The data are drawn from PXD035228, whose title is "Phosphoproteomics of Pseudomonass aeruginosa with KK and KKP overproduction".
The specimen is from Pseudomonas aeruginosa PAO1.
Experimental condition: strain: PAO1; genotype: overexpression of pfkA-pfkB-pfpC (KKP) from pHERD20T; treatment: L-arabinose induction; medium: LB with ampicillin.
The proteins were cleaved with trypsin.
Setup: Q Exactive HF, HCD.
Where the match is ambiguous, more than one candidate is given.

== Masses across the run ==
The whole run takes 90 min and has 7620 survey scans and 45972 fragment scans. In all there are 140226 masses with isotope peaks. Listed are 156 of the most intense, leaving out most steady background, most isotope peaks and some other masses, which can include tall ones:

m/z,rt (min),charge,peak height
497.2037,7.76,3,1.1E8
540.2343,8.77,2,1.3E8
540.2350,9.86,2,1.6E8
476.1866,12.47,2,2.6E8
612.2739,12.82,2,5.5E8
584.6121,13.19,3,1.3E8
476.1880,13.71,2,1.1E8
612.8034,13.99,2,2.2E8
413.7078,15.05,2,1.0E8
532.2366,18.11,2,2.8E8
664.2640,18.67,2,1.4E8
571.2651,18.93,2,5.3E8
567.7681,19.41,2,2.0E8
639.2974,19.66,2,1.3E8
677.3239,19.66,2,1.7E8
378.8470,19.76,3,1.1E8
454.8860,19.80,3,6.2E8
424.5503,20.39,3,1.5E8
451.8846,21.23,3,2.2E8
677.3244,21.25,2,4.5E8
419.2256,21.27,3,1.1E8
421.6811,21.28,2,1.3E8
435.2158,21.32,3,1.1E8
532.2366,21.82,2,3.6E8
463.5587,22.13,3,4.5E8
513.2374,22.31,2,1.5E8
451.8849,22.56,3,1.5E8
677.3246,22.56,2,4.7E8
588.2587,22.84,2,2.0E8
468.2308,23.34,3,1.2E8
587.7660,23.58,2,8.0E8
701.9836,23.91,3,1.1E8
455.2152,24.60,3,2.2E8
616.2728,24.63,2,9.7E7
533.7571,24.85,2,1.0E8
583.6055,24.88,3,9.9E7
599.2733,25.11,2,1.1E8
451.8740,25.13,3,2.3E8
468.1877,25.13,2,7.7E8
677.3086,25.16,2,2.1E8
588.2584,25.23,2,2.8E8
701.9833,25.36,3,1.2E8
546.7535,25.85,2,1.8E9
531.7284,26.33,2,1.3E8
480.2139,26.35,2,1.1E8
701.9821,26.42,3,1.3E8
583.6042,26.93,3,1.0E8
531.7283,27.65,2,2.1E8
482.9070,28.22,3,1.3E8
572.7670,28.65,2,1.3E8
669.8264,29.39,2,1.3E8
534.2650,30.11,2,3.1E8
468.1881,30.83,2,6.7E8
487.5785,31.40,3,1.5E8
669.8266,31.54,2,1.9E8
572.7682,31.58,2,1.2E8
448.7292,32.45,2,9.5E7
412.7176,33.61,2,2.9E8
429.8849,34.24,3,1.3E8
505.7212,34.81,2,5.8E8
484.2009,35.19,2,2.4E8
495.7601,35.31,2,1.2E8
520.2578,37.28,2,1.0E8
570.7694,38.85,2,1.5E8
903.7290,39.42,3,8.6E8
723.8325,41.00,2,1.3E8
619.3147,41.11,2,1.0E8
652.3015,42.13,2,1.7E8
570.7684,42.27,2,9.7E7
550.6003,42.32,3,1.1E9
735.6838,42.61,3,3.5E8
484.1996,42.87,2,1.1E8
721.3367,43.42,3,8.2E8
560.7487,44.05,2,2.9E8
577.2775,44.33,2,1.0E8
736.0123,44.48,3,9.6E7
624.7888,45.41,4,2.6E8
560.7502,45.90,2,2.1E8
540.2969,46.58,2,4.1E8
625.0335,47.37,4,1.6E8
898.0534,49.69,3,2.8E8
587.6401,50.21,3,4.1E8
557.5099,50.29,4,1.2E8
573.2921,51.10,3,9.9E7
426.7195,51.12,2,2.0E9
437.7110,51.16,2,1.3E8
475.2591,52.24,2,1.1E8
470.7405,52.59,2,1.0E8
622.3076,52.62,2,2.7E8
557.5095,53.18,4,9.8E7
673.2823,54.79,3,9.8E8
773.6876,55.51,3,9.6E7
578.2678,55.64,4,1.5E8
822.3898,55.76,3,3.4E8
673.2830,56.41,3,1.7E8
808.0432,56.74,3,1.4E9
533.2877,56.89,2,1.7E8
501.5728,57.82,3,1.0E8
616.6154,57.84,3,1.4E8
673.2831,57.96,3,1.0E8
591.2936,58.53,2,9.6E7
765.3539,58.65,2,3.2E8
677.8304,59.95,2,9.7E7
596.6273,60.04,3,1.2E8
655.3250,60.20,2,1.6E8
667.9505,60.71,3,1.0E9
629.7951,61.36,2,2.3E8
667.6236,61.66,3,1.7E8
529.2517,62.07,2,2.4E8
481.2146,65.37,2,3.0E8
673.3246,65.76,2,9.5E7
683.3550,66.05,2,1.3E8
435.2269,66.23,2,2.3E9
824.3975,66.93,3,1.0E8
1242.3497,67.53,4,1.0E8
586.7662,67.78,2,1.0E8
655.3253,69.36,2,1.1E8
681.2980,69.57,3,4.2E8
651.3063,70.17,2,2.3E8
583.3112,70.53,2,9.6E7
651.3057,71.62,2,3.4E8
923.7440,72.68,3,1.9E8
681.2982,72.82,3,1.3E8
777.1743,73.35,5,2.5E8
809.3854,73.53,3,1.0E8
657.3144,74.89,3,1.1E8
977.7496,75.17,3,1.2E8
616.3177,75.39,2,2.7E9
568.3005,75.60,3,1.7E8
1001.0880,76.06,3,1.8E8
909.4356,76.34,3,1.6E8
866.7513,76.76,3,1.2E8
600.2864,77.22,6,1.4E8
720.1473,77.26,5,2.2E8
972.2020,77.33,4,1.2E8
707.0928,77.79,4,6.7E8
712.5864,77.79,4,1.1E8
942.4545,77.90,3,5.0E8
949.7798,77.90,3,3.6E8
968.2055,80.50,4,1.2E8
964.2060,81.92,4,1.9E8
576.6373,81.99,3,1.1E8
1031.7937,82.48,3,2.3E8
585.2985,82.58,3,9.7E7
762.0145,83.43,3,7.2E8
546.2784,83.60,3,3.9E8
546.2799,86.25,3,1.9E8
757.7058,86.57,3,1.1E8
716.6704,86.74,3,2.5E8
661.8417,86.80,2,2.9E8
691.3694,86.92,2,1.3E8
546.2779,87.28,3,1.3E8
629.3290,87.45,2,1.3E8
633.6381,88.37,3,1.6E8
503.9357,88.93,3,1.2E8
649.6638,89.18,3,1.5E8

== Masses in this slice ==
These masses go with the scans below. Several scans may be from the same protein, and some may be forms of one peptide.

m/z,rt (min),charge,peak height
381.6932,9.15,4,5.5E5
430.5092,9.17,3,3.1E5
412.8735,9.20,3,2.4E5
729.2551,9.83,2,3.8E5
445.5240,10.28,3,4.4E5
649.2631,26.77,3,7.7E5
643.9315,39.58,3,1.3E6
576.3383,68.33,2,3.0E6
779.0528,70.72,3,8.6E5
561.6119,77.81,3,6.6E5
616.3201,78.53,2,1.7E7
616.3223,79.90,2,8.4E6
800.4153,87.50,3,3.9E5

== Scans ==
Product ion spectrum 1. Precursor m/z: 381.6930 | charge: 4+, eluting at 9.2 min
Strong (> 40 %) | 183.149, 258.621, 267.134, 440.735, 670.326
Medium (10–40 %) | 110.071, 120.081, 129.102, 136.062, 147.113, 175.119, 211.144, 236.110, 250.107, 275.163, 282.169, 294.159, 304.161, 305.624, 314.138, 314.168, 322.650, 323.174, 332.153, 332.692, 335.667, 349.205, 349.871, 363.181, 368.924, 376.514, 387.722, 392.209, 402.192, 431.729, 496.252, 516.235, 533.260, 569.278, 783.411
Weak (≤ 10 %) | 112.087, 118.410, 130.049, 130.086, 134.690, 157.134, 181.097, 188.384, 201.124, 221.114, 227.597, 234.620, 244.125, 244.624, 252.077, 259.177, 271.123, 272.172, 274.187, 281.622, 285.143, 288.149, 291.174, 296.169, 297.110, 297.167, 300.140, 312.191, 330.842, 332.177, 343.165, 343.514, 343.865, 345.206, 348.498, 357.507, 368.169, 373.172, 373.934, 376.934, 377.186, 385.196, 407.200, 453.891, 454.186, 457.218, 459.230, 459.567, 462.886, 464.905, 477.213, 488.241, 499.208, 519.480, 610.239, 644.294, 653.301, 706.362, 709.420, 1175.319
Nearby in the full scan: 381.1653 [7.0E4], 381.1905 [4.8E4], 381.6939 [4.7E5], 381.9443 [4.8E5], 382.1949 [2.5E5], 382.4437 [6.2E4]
Matched peaks: 175.119 y1, 304.161 y2, 221.114 y3^2, 569.278 y4, 285.143 y4^2, 670.326 y5, 335.667 y5^2, 783.411 y6, 392.209 y6^2, 440.735 y7^2, 294.159 y7^3, 464.905 y11^3, 288.149 b2, 402.192 b3, 516.235 b4, 258.621 b4^2, 644.294 b5, 322.650 b5^2, 653.301 y5-NH3, 431.729 y7-H2O^2, 496.252 y8-NH3^2, 271.123 b2-NH3, 499.208 b4-NH3, 250.107 b4-NH3^2, 314.138 b5-NH3^2, 488.241 a4, 377.186 precursor-H2O^4, 183.149 int PI-CO, 211.144 int PI, 312.191 int PIT, 385.196 int RNN, 110.071 imm. H, 112.087 imm. R-NH3
Peptide matches: {"MRNNQPITQHER": "99%"}

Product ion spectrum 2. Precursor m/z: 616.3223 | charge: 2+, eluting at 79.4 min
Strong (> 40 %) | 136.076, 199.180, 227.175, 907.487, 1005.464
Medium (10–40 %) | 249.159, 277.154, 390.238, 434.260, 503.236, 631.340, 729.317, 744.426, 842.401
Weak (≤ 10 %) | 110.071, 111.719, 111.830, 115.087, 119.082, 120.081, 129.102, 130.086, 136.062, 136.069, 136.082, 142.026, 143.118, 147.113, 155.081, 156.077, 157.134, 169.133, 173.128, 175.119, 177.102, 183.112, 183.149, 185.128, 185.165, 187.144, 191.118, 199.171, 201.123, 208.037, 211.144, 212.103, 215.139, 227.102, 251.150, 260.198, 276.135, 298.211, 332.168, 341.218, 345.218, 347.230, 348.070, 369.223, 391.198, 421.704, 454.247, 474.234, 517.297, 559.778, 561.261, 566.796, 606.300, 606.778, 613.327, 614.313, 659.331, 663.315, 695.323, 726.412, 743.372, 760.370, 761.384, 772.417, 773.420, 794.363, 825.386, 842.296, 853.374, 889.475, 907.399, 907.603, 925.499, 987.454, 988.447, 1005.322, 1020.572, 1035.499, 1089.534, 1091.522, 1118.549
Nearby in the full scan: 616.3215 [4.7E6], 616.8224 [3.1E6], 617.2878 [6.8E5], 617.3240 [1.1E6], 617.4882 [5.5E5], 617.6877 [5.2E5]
Matched peaks: 147.113 y1, 260.198 y2, 347.230 y3, 434.260 y4, 729.317 y6, 842.401 y7, 421.704 y7^2, 1005.464 y8, 503.236 y8^2, 1118.549 y9, 559.778 y9^2, 227.175 b2, 390.238 b3, 129.102 y1-H2O, 130.086 y1-NH3, 517.297 y5-H3PO4, 631.340 y6-H3PO4, 744.426 y7-H3PO4, 907.487 y8-H3PO4, 987.454 y8-H2O, 988.447 y8-NH3, 454.247 y8-H3PO4^2, 1020.572 y9-H3PO4, 199.180 a2, 173.128 int SI-CO, 183.112 int SI-H2O, 201.123 int SI, 249.159 int LY-CO, 277.154 int LY, 391.198 int YLN, 136.076 imm. Y
Peptide matches: {"LLYLNT[Phospho]SSIK": "95%"}

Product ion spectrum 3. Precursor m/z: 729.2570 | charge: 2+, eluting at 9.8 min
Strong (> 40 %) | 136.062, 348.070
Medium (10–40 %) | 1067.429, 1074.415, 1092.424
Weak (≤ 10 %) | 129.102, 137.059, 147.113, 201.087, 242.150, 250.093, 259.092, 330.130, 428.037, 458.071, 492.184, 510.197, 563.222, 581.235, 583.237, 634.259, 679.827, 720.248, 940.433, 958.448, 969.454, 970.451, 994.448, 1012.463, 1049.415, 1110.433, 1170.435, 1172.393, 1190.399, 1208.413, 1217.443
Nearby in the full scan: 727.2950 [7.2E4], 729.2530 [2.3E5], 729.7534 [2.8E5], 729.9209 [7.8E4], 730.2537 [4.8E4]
Matched peaks: -
Peptide matches: no confident match

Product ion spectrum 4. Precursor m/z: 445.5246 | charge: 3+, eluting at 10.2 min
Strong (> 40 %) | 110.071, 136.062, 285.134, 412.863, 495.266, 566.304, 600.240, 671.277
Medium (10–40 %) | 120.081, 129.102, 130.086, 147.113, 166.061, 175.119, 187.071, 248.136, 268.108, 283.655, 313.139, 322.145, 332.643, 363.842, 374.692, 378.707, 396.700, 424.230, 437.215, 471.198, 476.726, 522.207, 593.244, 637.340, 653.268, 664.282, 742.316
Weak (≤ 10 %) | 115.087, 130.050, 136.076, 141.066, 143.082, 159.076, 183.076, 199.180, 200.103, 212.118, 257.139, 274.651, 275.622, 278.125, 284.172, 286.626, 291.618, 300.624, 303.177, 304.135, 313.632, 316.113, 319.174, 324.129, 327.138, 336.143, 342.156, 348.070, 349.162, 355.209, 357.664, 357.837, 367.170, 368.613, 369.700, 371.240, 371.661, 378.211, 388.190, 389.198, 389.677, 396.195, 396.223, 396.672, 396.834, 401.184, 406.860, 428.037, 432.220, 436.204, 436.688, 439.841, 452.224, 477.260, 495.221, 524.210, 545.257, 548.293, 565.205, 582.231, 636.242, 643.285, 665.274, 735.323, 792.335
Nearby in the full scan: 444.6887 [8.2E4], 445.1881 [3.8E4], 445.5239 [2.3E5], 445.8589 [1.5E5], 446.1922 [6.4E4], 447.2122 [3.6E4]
Matched peaks: 147.113 y1, 284.172 y2, 355.209 y3, 522.207 y4, 593.244 y5, 664.282 y6, 332.643 y6^2, 735.323 y7, 285.134 b2, 342.156 b3, 471.198 b4, 600.240 b5, 300.624 b5^2, 671.277 b6, 336.143 b6^2, 742.316 b7, 371.661 b7^2, 129.102 y1-H2O, 130.086 y1-NH3, 424.230 y4-H3PO4, 495.266 y5-H3PO4, 248.136 y5-H3PO4^2, 566.304 y6-H3PO4, 283.655 y6-H3PO4^2, 324.129 y6-NH3^2, 637.340 y7-H3PO4, 319.174 y7-H3PO4^2, 476.726 y10-H3PO4^2, 545.257 y11-H3PO4^2, 582.231 b5-H2O, 291.618 b5-H2O^2, 653.268 b6-H2O, 327.138 b6-H2O^2, 257.139 a2, 643.285 a6, 412.863 precursor-H3PO4^3, 115.087 int AA-CO, 143.082 int AA, 159.076 int GE-CO, 187.071 int GE, 316.113 int GEE, 110.071 imm. H, 120.081 imm. F
Peptide matches: {"FHGEEAAAS[Phospho]AHK": "99%"}

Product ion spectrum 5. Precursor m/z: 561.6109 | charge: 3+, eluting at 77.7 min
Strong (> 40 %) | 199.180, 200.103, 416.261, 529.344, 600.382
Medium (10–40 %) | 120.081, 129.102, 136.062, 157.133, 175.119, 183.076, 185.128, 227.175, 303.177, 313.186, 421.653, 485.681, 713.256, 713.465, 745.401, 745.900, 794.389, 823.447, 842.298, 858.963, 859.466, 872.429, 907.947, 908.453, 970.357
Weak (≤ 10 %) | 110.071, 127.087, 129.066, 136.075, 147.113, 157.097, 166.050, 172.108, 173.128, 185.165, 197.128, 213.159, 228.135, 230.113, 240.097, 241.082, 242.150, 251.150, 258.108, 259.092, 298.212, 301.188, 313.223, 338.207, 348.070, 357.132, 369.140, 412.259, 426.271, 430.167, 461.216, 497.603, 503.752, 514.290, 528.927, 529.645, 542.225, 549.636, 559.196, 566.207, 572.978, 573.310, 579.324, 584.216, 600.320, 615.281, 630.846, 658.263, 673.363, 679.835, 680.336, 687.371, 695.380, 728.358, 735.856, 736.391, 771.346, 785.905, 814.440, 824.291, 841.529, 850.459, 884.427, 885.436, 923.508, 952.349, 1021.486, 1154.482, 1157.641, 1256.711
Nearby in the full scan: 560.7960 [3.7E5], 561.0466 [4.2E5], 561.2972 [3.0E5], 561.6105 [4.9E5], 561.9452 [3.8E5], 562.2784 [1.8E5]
Matched peaks: 175.119 y1, 303.177 y2, 416.261 y3, 529.344 y4, 600.382 y5, 713.465 y6, 841.529 y7, 584.216 b4, 713.256 b5, 357.132 b5^2, 842.298 b6, 421.653 b6^2, 970.357 b7, 485.681 b7^2, 542.225 b8^2, 1154.482 b9, 566.207 b4-H2O, 615.281 b5-H3PO4, 824.291 b6-H2O, 952.349 b7-H2O, 298.212 int LAL, 313.186 int QLA, 426.271 int QLAL
Peptide matches: {"[Acetyl]-M[Oxidation]KS[Phospho]VEEQLALIQR": "99%"}

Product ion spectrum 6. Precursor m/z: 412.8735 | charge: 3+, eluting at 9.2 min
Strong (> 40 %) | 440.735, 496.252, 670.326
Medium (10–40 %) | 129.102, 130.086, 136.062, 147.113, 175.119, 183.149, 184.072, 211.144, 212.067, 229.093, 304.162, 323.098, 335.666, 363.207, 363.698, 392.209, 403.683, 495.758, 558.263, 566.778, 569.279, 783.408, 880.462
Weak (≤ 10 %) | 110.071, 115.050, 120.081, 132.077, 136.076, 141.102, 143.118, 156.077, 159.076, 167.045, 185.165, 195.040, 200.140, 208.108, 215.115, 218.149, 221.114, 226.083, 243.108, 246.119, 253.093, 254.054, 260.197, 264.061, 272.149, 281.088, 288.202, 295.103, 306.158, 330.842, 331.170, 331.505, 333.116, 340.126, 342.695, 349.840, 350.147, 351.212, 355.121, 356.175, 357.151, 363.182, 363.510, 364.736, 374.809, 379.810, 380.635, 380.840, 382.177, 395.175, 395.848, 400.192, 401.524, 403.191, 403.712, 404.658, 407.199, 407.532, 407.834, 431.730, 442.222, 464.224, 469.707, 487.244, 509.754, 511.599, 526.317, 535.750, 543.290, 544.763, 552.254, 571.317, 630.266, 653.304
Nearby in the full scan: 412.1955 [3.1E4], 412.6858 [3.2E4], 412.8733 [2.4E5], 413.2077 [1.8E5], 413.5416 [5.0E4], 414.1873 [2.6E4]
Compared with scan 1, this peptide measures about 287.14 Da lighter. The peaks in common include scan 1's y2, y3^2, y4, y5, y5^2, y6, y6^2 and y7^2. Moved by the same mass: scan 1's b4 to 229.093 (b2 here), b5 to 357.151 (b3 here).
Matched peaks: 175.119 y1, 304.162 y2, 221.114 y3^2, 569.279 y4, 670.326 y5, 335.666 y5^2, 783.408 y6, 392.209 y6^2, 880.462 y7, 440.735 y7^2, 229.093 b2, 357.151 b3, 552.254 y4-NH3, 653.304 y5-NH3, 431.730 y7-H2O^2, 495.758 y8-H2O^2, 496.252 y8-NH3^2, 212.067 b2-NH3, 340.126 b3-NH3, 407.199 precursor-NH3^3, 183.149 int PI-CO, 211.144 int PI, 215.115 int NQ-CO, 243.108 int NQ, 110.071 imm. H, 407.532 precursor-NH3^3 M+1
Peptide matches: {"NNQPITQHER": "99%"}

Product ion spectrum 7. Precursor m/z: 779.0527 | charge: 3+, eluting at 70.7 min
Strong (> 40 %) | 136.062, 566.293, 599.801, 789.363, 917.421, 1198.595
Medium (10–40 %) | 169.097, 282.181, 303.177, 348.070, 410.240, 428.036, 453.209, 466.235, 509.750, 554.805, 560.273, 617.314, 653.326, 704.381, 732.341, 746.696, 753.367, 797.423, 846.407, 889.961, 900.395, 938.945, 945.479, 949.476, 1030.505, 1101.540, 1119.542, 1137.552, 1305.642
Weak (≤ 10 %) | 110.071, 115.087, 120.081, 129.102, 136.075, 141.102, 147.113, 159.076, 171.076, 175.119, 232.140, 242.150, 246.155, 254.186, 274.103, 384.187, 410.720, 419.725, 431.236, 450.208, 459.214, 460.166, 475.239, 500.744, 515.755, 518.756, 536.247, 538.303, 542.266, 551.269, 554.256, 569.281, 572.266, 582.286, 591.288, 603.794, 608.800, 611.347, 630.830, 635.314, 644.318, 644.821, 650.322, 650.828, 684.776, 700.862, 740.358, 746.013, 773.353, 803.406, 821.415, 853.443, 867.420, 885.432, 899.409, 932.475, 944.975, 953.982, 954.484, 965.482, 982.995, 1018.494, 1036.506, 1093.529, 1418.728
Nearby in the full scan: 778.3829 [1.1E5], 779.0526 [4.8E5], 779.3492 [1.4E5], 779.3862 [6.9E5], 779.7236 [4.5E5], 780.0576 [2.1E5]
Matched peaks: 175.119 y1, 232.140 y2, 303.177 y3, 431.236 y4, 617.314 y5, 732.341 y6, 789.363 y7, 917.421 y8, 459.214 y8^2, 1030.505 y9, 515.755 y9^2, 1101.540 y10, 551.269 y10^2, 1198.595 y11, 599.801 y11^2, 650.322 y12^2, 885.432 y17^2, 453.209 b4, 566.293 b5, 821.415 b8, 949.476 b9, 475.239 b9^2, 1036.506 b10, 518.756 b10^2, 1137.552 b11, 569.281 b11^2, 1305.642 b13, 653.326 b13^2, 1418.728 b14, 899.409 y8-H2O, 900.395 y8-NH3, 450.208 y8-H2O^2, 542.266 y10-H2O^2, 591.288 y11-NH3^2, 803.406 b8-H2O, 466.235 b9-H2O^2, 1018.494 b10-H2O, 509.750 b10-H2O^2, 1119.542 b11-H2O, 560.273 b11-H2O^2, 608.800 b12-H2O^2, 644.318 b13-H2O^2, 700.862 b14-H2O^2, 141.102 int PA-CO, 159.076 int GT, 169.097 int PA, 242.150 int IQ, 282.181 int PAI, 384.187 int PGTQ, 410.240 int PAIQ, 572.266 int PGTQST, 582.286 int PAIQGD, 110.071 imm. H, 644.821 b13-H2O^2 M+1, 650.828 y12^2 M+1
Peptide matches: {"SDLHIPGTQSTPAIQGDWQAGR": "99%"}

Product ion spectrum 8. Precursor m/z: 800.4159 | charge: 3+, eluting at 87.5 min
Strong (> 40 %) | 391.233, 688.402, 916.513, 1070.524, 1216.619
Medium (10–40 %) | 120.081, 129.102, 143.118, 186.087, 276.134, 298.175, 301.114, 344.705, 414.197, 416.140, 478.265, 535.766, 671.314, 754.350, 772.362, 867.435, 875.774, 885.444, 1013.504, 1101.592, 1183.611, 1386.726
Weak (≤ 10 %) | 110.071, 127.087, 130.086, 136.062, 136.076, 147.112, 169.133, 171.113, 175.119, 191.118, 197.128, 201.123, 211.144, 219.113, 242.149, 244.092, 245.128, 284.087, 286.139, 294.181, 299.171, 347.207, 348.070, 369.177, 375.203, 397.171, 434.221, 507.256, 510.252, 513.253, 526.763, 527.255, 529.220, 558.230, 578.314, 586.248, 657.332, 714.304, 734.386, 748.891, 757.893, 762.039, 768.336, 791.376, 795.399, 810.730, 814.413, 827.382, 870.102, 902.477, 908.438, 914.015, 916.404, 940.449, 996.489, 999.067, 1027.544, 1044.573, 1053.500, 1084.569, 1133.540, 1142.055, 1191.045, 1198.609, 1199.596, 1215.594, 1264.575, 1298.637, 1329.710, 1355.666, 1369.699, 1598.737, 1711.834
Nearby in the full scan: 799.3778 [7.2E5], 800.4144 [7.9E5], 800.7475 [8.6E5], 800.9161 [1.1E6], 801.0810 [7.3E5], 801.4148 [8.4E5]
Matched peaks: 147.112 y1, 294.181 y2, 391.233 y3, 478.265 y4, 688.402 y6, 344.705 y6^2, 916.513 y8, 1044.573 y9, 1101.592 y10, 1216.619 y11, 1329.710 y12, 1386.726 y13, 757.893 y14^2, 558.230 b5, 671.314 b6, 772.362 b7, 885.444 b8, 1013.504 b9, 507.256 b9^2, 1070.524 b10, 535.766 b10^2, 1183.611 b11, 1298.637 b12, 1355.666 b13, 1598.737 b15, 1711.834 b16, 129.102 y1-H2O, 130.086 y1-NH3, 1027.544 y9-NH3, 1084.569 y10-NH3, 1198.609 y11-H2O, 1199.596 y11-NH3, 1369.699 y13-NH3, 748.891 y14-H2O^2, 754.350 b7-H2O, 867.435 b8-H2O, 434.221 b8-H2O^2, 1053.500 b10-NH3, 526.763 b10-H2O^2, 527.255 b10-NH3^2, 143.118 int GL-CO, 171.113 int GL, 186.087 int QG, 191.118 int AF-CO, 201.123 int LS, 211.144 int LP, 219.113 int AF, 242.149 int LQ, 244.092 int QD, 245.128 int PF, 286.139 int GLD, 298.175 int PLS, 299.171 int LQG, 301.114 int DGQ, 414.197 int QGLD, 416.140 int DGQD, 110.071 imm. H, 120.081 imm. F
Peptide matches: {"SAFHDLTLQGLDGQDLPLSPFK": "99%"}

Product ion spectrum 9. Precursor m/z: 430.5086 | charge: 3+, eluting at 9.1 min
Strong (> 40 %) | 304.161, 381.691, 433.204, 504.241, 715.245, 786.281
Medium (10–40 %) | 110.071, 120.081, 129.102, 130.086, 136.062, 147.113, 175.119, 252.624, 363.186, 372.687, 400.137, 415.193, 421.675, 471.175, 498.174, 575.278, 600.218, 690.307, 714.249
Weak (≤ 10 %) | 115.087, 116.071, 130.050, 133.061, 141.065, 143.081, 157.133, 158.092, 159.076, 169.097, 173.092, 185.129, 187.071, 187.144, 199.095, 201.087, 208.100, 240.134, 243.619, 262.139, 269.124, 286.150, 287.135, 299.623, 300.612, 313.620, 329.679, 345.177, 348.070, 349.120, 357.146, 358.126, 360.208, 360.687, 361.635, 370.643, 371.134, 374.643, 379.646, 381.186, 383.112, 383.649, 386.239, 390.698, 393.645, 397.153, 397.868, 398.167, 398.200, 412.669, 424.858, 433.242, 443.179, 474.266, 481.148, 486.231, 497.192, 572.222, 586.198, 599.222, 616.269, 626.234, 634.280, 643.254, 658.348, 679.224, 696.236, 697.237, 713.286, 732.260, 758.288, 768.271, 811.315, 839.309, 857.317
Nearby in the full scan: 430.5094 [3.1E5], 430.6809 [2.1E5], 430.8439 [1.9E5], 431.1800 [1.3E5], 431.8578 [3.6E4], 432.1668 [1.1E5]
Matched peaks: 175.119 y1, 304.161 y2, 433.204 y3, 504.241 y4, 252.624 y4^2, 575.278 y5, 690.307 y6, 400.137 b2, 471.175 b3, 600.218 b4, 300.612 b4^2, 715.245 b5, 358.126 b5^2, 786.281 b6, 393.645 b6^2, 857.317 b7, 158.092 y1-NH3, 286.150 y2-H2O, 287.135 y2-NH3, 415.193 y3-H2O, 208.100 y3-H2O^2, 486.231 y4-H2O, 243.619 y4-H2O^2, 383.112 b2-NH3, 697.237 b5-H2O, 349.120 b5-H2O^2, 768.271 b6-H2O, 839.309 b7-H2O, 443.179 a3, 572.222 a4, 758.288 a6, 115.087 int AA-CO, 143.081 int AA, 159.076 int DA-CO, 173.092 int AE-CO, 187.071 int DA, 201.087 int AE
Peptide matches: {"Y[Phospho]RAEDAAEER": "99%"}

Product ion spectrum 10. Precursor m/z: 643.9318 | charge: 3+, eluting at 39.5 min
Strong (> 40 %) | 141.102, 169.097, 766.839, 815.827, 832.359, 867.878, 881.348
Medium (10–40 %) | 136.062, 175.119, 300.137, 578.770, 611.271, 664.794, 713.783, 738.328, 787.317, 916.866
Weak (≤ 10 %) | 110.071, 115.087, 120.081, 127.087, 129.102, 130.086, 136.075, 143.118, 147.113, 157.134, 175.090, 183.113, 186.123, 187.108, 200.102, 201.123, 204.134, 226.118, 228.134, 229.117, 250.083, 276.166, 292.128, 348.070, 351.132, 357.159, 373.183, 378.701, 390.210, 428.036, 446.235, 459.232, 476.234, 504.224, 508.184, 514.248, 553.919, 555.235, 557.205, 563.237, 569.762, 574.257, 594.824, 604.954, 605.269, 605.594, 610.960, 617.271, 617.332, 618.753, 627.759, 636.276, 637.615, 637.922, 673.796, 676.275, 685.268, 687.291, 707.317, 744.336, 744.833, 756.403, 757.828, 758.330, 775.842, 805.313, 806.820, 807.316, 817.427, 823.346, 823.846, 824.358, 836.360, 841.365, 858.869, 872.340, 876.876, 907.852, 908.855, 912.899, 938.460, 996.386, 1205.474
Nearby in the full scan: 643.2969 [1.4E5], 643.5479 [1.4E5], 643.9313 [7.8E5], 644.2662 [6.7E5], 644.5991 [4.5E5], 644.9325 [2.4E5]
Matched peaks: 175.119 y1, 276.166 y2, 390.210 y3, 557.205 y4, 563.237 y9^2, 627.759 y10^2, 685.268 y11^2, 713.783 y12^2, 787.317 y13^2, 815.827 y14^2, 881.348 y15^2, 916.866 y16^2, 169.097 b2, 300.137 b3, 357.159 b4, 504.224 b5, 676.275 b7, 805.313 b8, 687.291 b13^2, 373.183 y3-NH3, 459.232 y4-H3PO4, 574.257 y5-H3PO4, 514.248 y9-H3PO4^2, 578.770 y10-H3PO4^2, 618.753 y10-H2O^2, 664.794 y12-H3PO4^2, 738.328 y13-H3PO4^2, 766.839 y14-H3PO4^2, 806.820 y14-H2O^2, 807.316 y14-NH3^2, 832.359 y15-H3PO4^2, 872.340 y15-H2O^2, 867.878 y16-H3PO4^2, 907.852 y16-H2O^2, 141.102 a2, 476.234 a5, 611.271 precursor-H3PO4^3, 637.922 precursor-H2O^3, 120.081 imm. F
Peptide matches: {"PAMGFGDEPAREDS[Phospho]NTR": "99%"}

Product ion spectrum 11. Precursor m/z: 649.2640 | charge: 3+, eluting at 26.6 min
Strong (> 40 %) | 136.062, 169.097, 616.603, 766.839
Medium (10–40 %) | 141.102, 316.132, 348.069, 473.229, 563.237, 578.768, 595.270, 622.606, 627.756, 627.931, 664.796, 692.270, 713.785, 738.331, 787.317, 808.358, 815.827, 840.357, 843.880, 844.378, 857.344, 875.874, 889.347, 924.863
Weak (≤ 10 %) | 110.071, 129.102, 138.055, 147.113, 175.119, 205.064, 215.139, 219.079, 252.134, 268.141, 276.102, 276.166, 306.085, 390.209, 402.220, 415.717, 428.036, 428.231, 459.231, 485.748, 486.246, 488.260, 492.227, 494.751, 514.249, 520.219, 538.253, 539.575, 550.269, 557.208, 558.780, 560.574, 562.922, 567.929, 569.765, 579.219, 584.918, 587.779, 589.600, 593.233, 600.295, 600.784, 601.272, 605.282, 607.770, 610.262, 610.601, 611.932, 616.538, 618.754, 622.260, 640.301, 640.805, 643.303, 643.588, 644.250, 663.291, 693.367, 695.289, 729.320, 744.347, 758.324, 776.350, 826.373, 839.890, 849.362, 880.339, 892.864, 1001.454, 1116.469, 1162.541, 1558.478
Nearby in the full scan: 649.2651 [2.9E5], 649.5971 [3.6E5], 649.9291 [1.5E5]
Against scan 10, the neutral mass is about 16.00 Da heavier. Shared peaks include scan 10's y2, y3, y4, y9^2, y10^2, y12^2, y13^2 and y14^2. Shifted by that mass, divided by the ion's charge: that scan's b3 to 316.132, b5 to 520.219, b7 to 692.270, b13^2 to 695.289, y15^2 to 889.347.
Matched peaks: 175.119 y1, 276.166 y2, 390.209 y3, 557.208 y4, 563.237 y9^2, 627.756 y10^2, 713.785 y12^2, 787.317 y13^2, 815.827 y14^2, 889.347 y15^2, 593.233 y15^3, 924.863 y16^2, 169.097 b2, 316.132 b3, 520.219 b5, 692.270 b7, 695.289 b13^2, 459.231 y4-H3PO4, 514.249 y9-H3PO4^2, 578.768 y10-H3PO4^2, 618.754 y10-H2O^2, 664.796 y12-H3PO4^2, 738.331 y13-H3PO4^2, 766.839 y14-H3PO4^2, 840.357 y15-H3PO4^2, 857.344 y15-CH4SO^2, 880.339 y15-H2O^2, 875.874 y16-H3PO4^2, 892.864 y16-CH4SO^2, 252.134 b3-CH4SO, 141.102 a2, 492.227 a5, 616.603 precursor-H3PO4^3, 627.931 precursor-CH4SO^3, 643.588 precursor-NH3^3, 205.064 int M[Oxidation]G, 219.079 int AM[Oxidation], 276.102 int AM[Oxidation]G
Peptide matches: {"PAM[Oxidation]GFGDEPAREDS[Phospho]NTR": "98%"}

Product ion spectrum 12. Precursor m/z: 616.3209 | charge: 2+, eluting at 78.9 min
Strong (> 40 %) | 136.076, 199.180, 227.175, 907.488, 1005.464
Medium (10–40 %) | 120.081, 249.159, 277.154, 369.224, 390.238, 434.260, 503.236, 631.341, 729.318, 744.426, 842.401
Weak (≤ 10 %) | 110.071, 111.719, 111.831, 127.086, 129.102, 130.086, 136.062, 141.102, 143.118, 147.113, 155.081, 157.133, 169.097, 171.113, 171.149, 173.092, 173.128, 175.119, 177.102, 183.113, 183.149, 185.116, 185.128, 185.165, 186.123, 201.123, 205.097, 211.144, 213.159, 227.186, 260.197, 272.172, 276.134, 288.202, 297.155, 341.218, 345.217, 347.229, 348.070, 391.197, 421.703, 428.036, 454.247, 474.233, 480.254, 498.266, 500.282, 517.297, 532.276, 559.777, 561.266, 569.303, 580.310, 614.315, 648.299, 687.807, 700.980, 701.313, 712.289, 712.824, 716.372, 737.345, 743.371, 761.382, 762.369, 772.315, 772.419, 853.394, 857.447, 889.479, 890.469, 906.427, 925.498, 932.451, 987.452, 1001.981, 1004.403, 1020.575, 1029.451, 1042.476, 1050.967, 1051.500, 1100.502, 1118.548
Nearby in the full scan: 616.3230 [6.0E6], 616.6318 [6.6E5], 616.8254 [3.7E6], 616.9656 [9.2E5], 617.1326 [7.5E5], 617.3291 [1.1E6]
Same precursor as scan 2. Shared peaks include scan 2's y4, y6, y7, y7^2, y8, y8^2, y9 and y9^2.
Matched peaks: 147.113 y1, 260.197 y2, 347.229 y3, 434.260 y4, 729.318 y6, 842.401 y7, 421.703 y7^2, 1005.464 y8, 503.236 y8^2, 1118.548 y9, 559.777 y9^2, 227.175 b2, 390.238 b3, 129.102 y1-H2O, 130.086 y1-NH3, 517.297 y5-H3PO4, 631.341 y6-H3PO4, 712.289 y6-NH3, 744.426 y7-H3PO4, 907.488 y8-H3PO4, 987.452 y8-H2O, 454.247 y8-H3PO4^2, 1020.575 y9-H3PO4, 199.180 a2, 173.128 int SI-CO, 183.113 int SI-H2O, 201.123 int SI, 249.159 int LY-CO, 277.154 int LY, 391.197 int YLN, 136.076 imm. Y
Peptide matches: {"LLYLNT[Phospho]SSIK": "95%"}

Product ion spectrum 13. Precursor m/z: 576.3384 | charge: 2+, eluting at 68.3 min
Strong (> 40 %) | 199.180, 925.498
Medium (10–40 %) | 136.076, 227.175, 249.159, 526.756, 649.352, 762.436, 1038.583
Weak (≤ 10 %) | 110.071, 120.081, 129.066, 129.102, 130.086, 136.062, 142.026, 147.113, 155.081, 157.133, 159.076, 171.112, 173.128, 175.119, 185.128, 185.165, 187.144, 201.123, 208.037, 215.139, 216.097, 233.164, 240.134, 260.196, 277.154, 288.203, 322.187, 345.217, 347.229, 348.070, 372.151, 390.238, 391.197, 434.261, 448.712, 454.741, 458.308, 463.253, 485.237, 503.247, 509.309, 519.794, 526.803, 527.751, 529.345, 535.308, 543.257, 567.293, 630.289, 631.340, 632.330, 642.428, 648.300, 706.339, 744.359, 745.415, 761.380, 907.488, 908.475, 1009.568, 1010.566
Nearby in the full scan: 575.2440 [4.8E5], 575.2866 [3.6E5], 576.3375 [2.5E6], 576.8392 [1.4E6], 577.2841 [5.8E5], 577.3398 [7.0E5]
Compared with scan 12, the neutral mass is about 79.97 Da lighter. Recurring here: scan 12's b2, b3, y1, y2, y3 and y4. Moved by the same mass, divided by the ion's charge: scan 12's y6 to 649.352, y7 to 762.436, y8 to 925.498, y8^2 to 463.253, y9 to 1038.583.
Matched peaks: 147.113 y1, 260.196 y2, 347.229 y3, 434.261 y4, 535.308 y5, 649.352 y6, 762.436 y7, 925.498 y8, 463.253 y8^2, 1038.583 y9, 519.794 y9^2, 227.175 b2, 390.238 b3, 129.102 y1-H2O, 130.086 y1-NH3, 631.340 y6-H2O, 632.330 y6-NH3, 745.415 y7-NH3, 907.488 y8-H2O, 908.475 y8-NH3, 454.741 y8-NH3^2, 199.180 a2, 173.128 int SI-CO, 201.123 int SI, 216.097 int NT, 249.159 int LY-CO, 277.154 int LY, 391.197 int YLN, 136.076 imm. Y
Peptide matches: {"LLYLNTSSIK": "99%"}

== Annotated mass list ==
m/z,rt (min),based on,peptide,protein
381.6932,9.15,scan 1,MRNNQPITQHER,aer
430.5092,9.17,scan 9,Y[Phospho]RAEDAAEER,hslU
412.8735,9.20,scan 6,NNQPITQHER,aer
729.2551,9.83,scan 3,unknown,-
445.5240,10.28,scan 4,FHGEEAAAS[Phospho]AHK,tyrS2
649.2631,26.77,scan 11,PAM[Oxidation]GFGDEPAREDS[Phospho]NTR,hslU
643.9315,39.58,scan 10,PAMGFGDEPAREDS[Phospho]NTR,hslU
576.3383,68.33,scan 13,LLYLNTSSIK,PA14_02130
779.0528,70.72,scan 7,SDLHIPGTQSTPAIQGDWQAGR,PA14_02130
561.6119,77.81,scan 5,[Acetyl]-M[Oxidation]KS[Phospho]VEEQLALIQR,tyrS2
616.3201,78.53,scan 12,LLYLNT[Phospho]SSIK,PA14_02130
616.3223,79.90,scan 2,LLYLNT[Phospho]SSIK,PA14_02130
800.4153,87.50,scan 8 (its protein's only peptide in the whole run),SAFHDLTLQGLDGQDLPLSPFK,Glutathione peroxidase (Q9I5A2) (rests on one peptide)

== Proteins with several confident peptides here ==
- Scans 1 and 6: 2 peptides of Methyl-accepting chemotaxis protein Aer (aer, Q9I3F6). These scans cover residues 1-12 of its 521 residues.
- Scans 2, 7, 12 and 13: 2 peptides of Uncharacterized protein PA14_02130 (PA14_02130, Q02UQ8). These scans cover residues 2-23 and 63-72 of its 126 residues.
- Scans 4 and 5: 2 peptides of Tyrosine--tRNA ligase 2 (tyrS2, Q9I5Q3). These scans cover residues 1-13 and 299-310 of its 399 residues.
- Scans 9, 10 and 11: 2 peptides of ATP-dependent protease ATPase subunit HslU (hslU, Q9HUC5). These scans cover residues 120-129 and 140-156 of its 447 residues.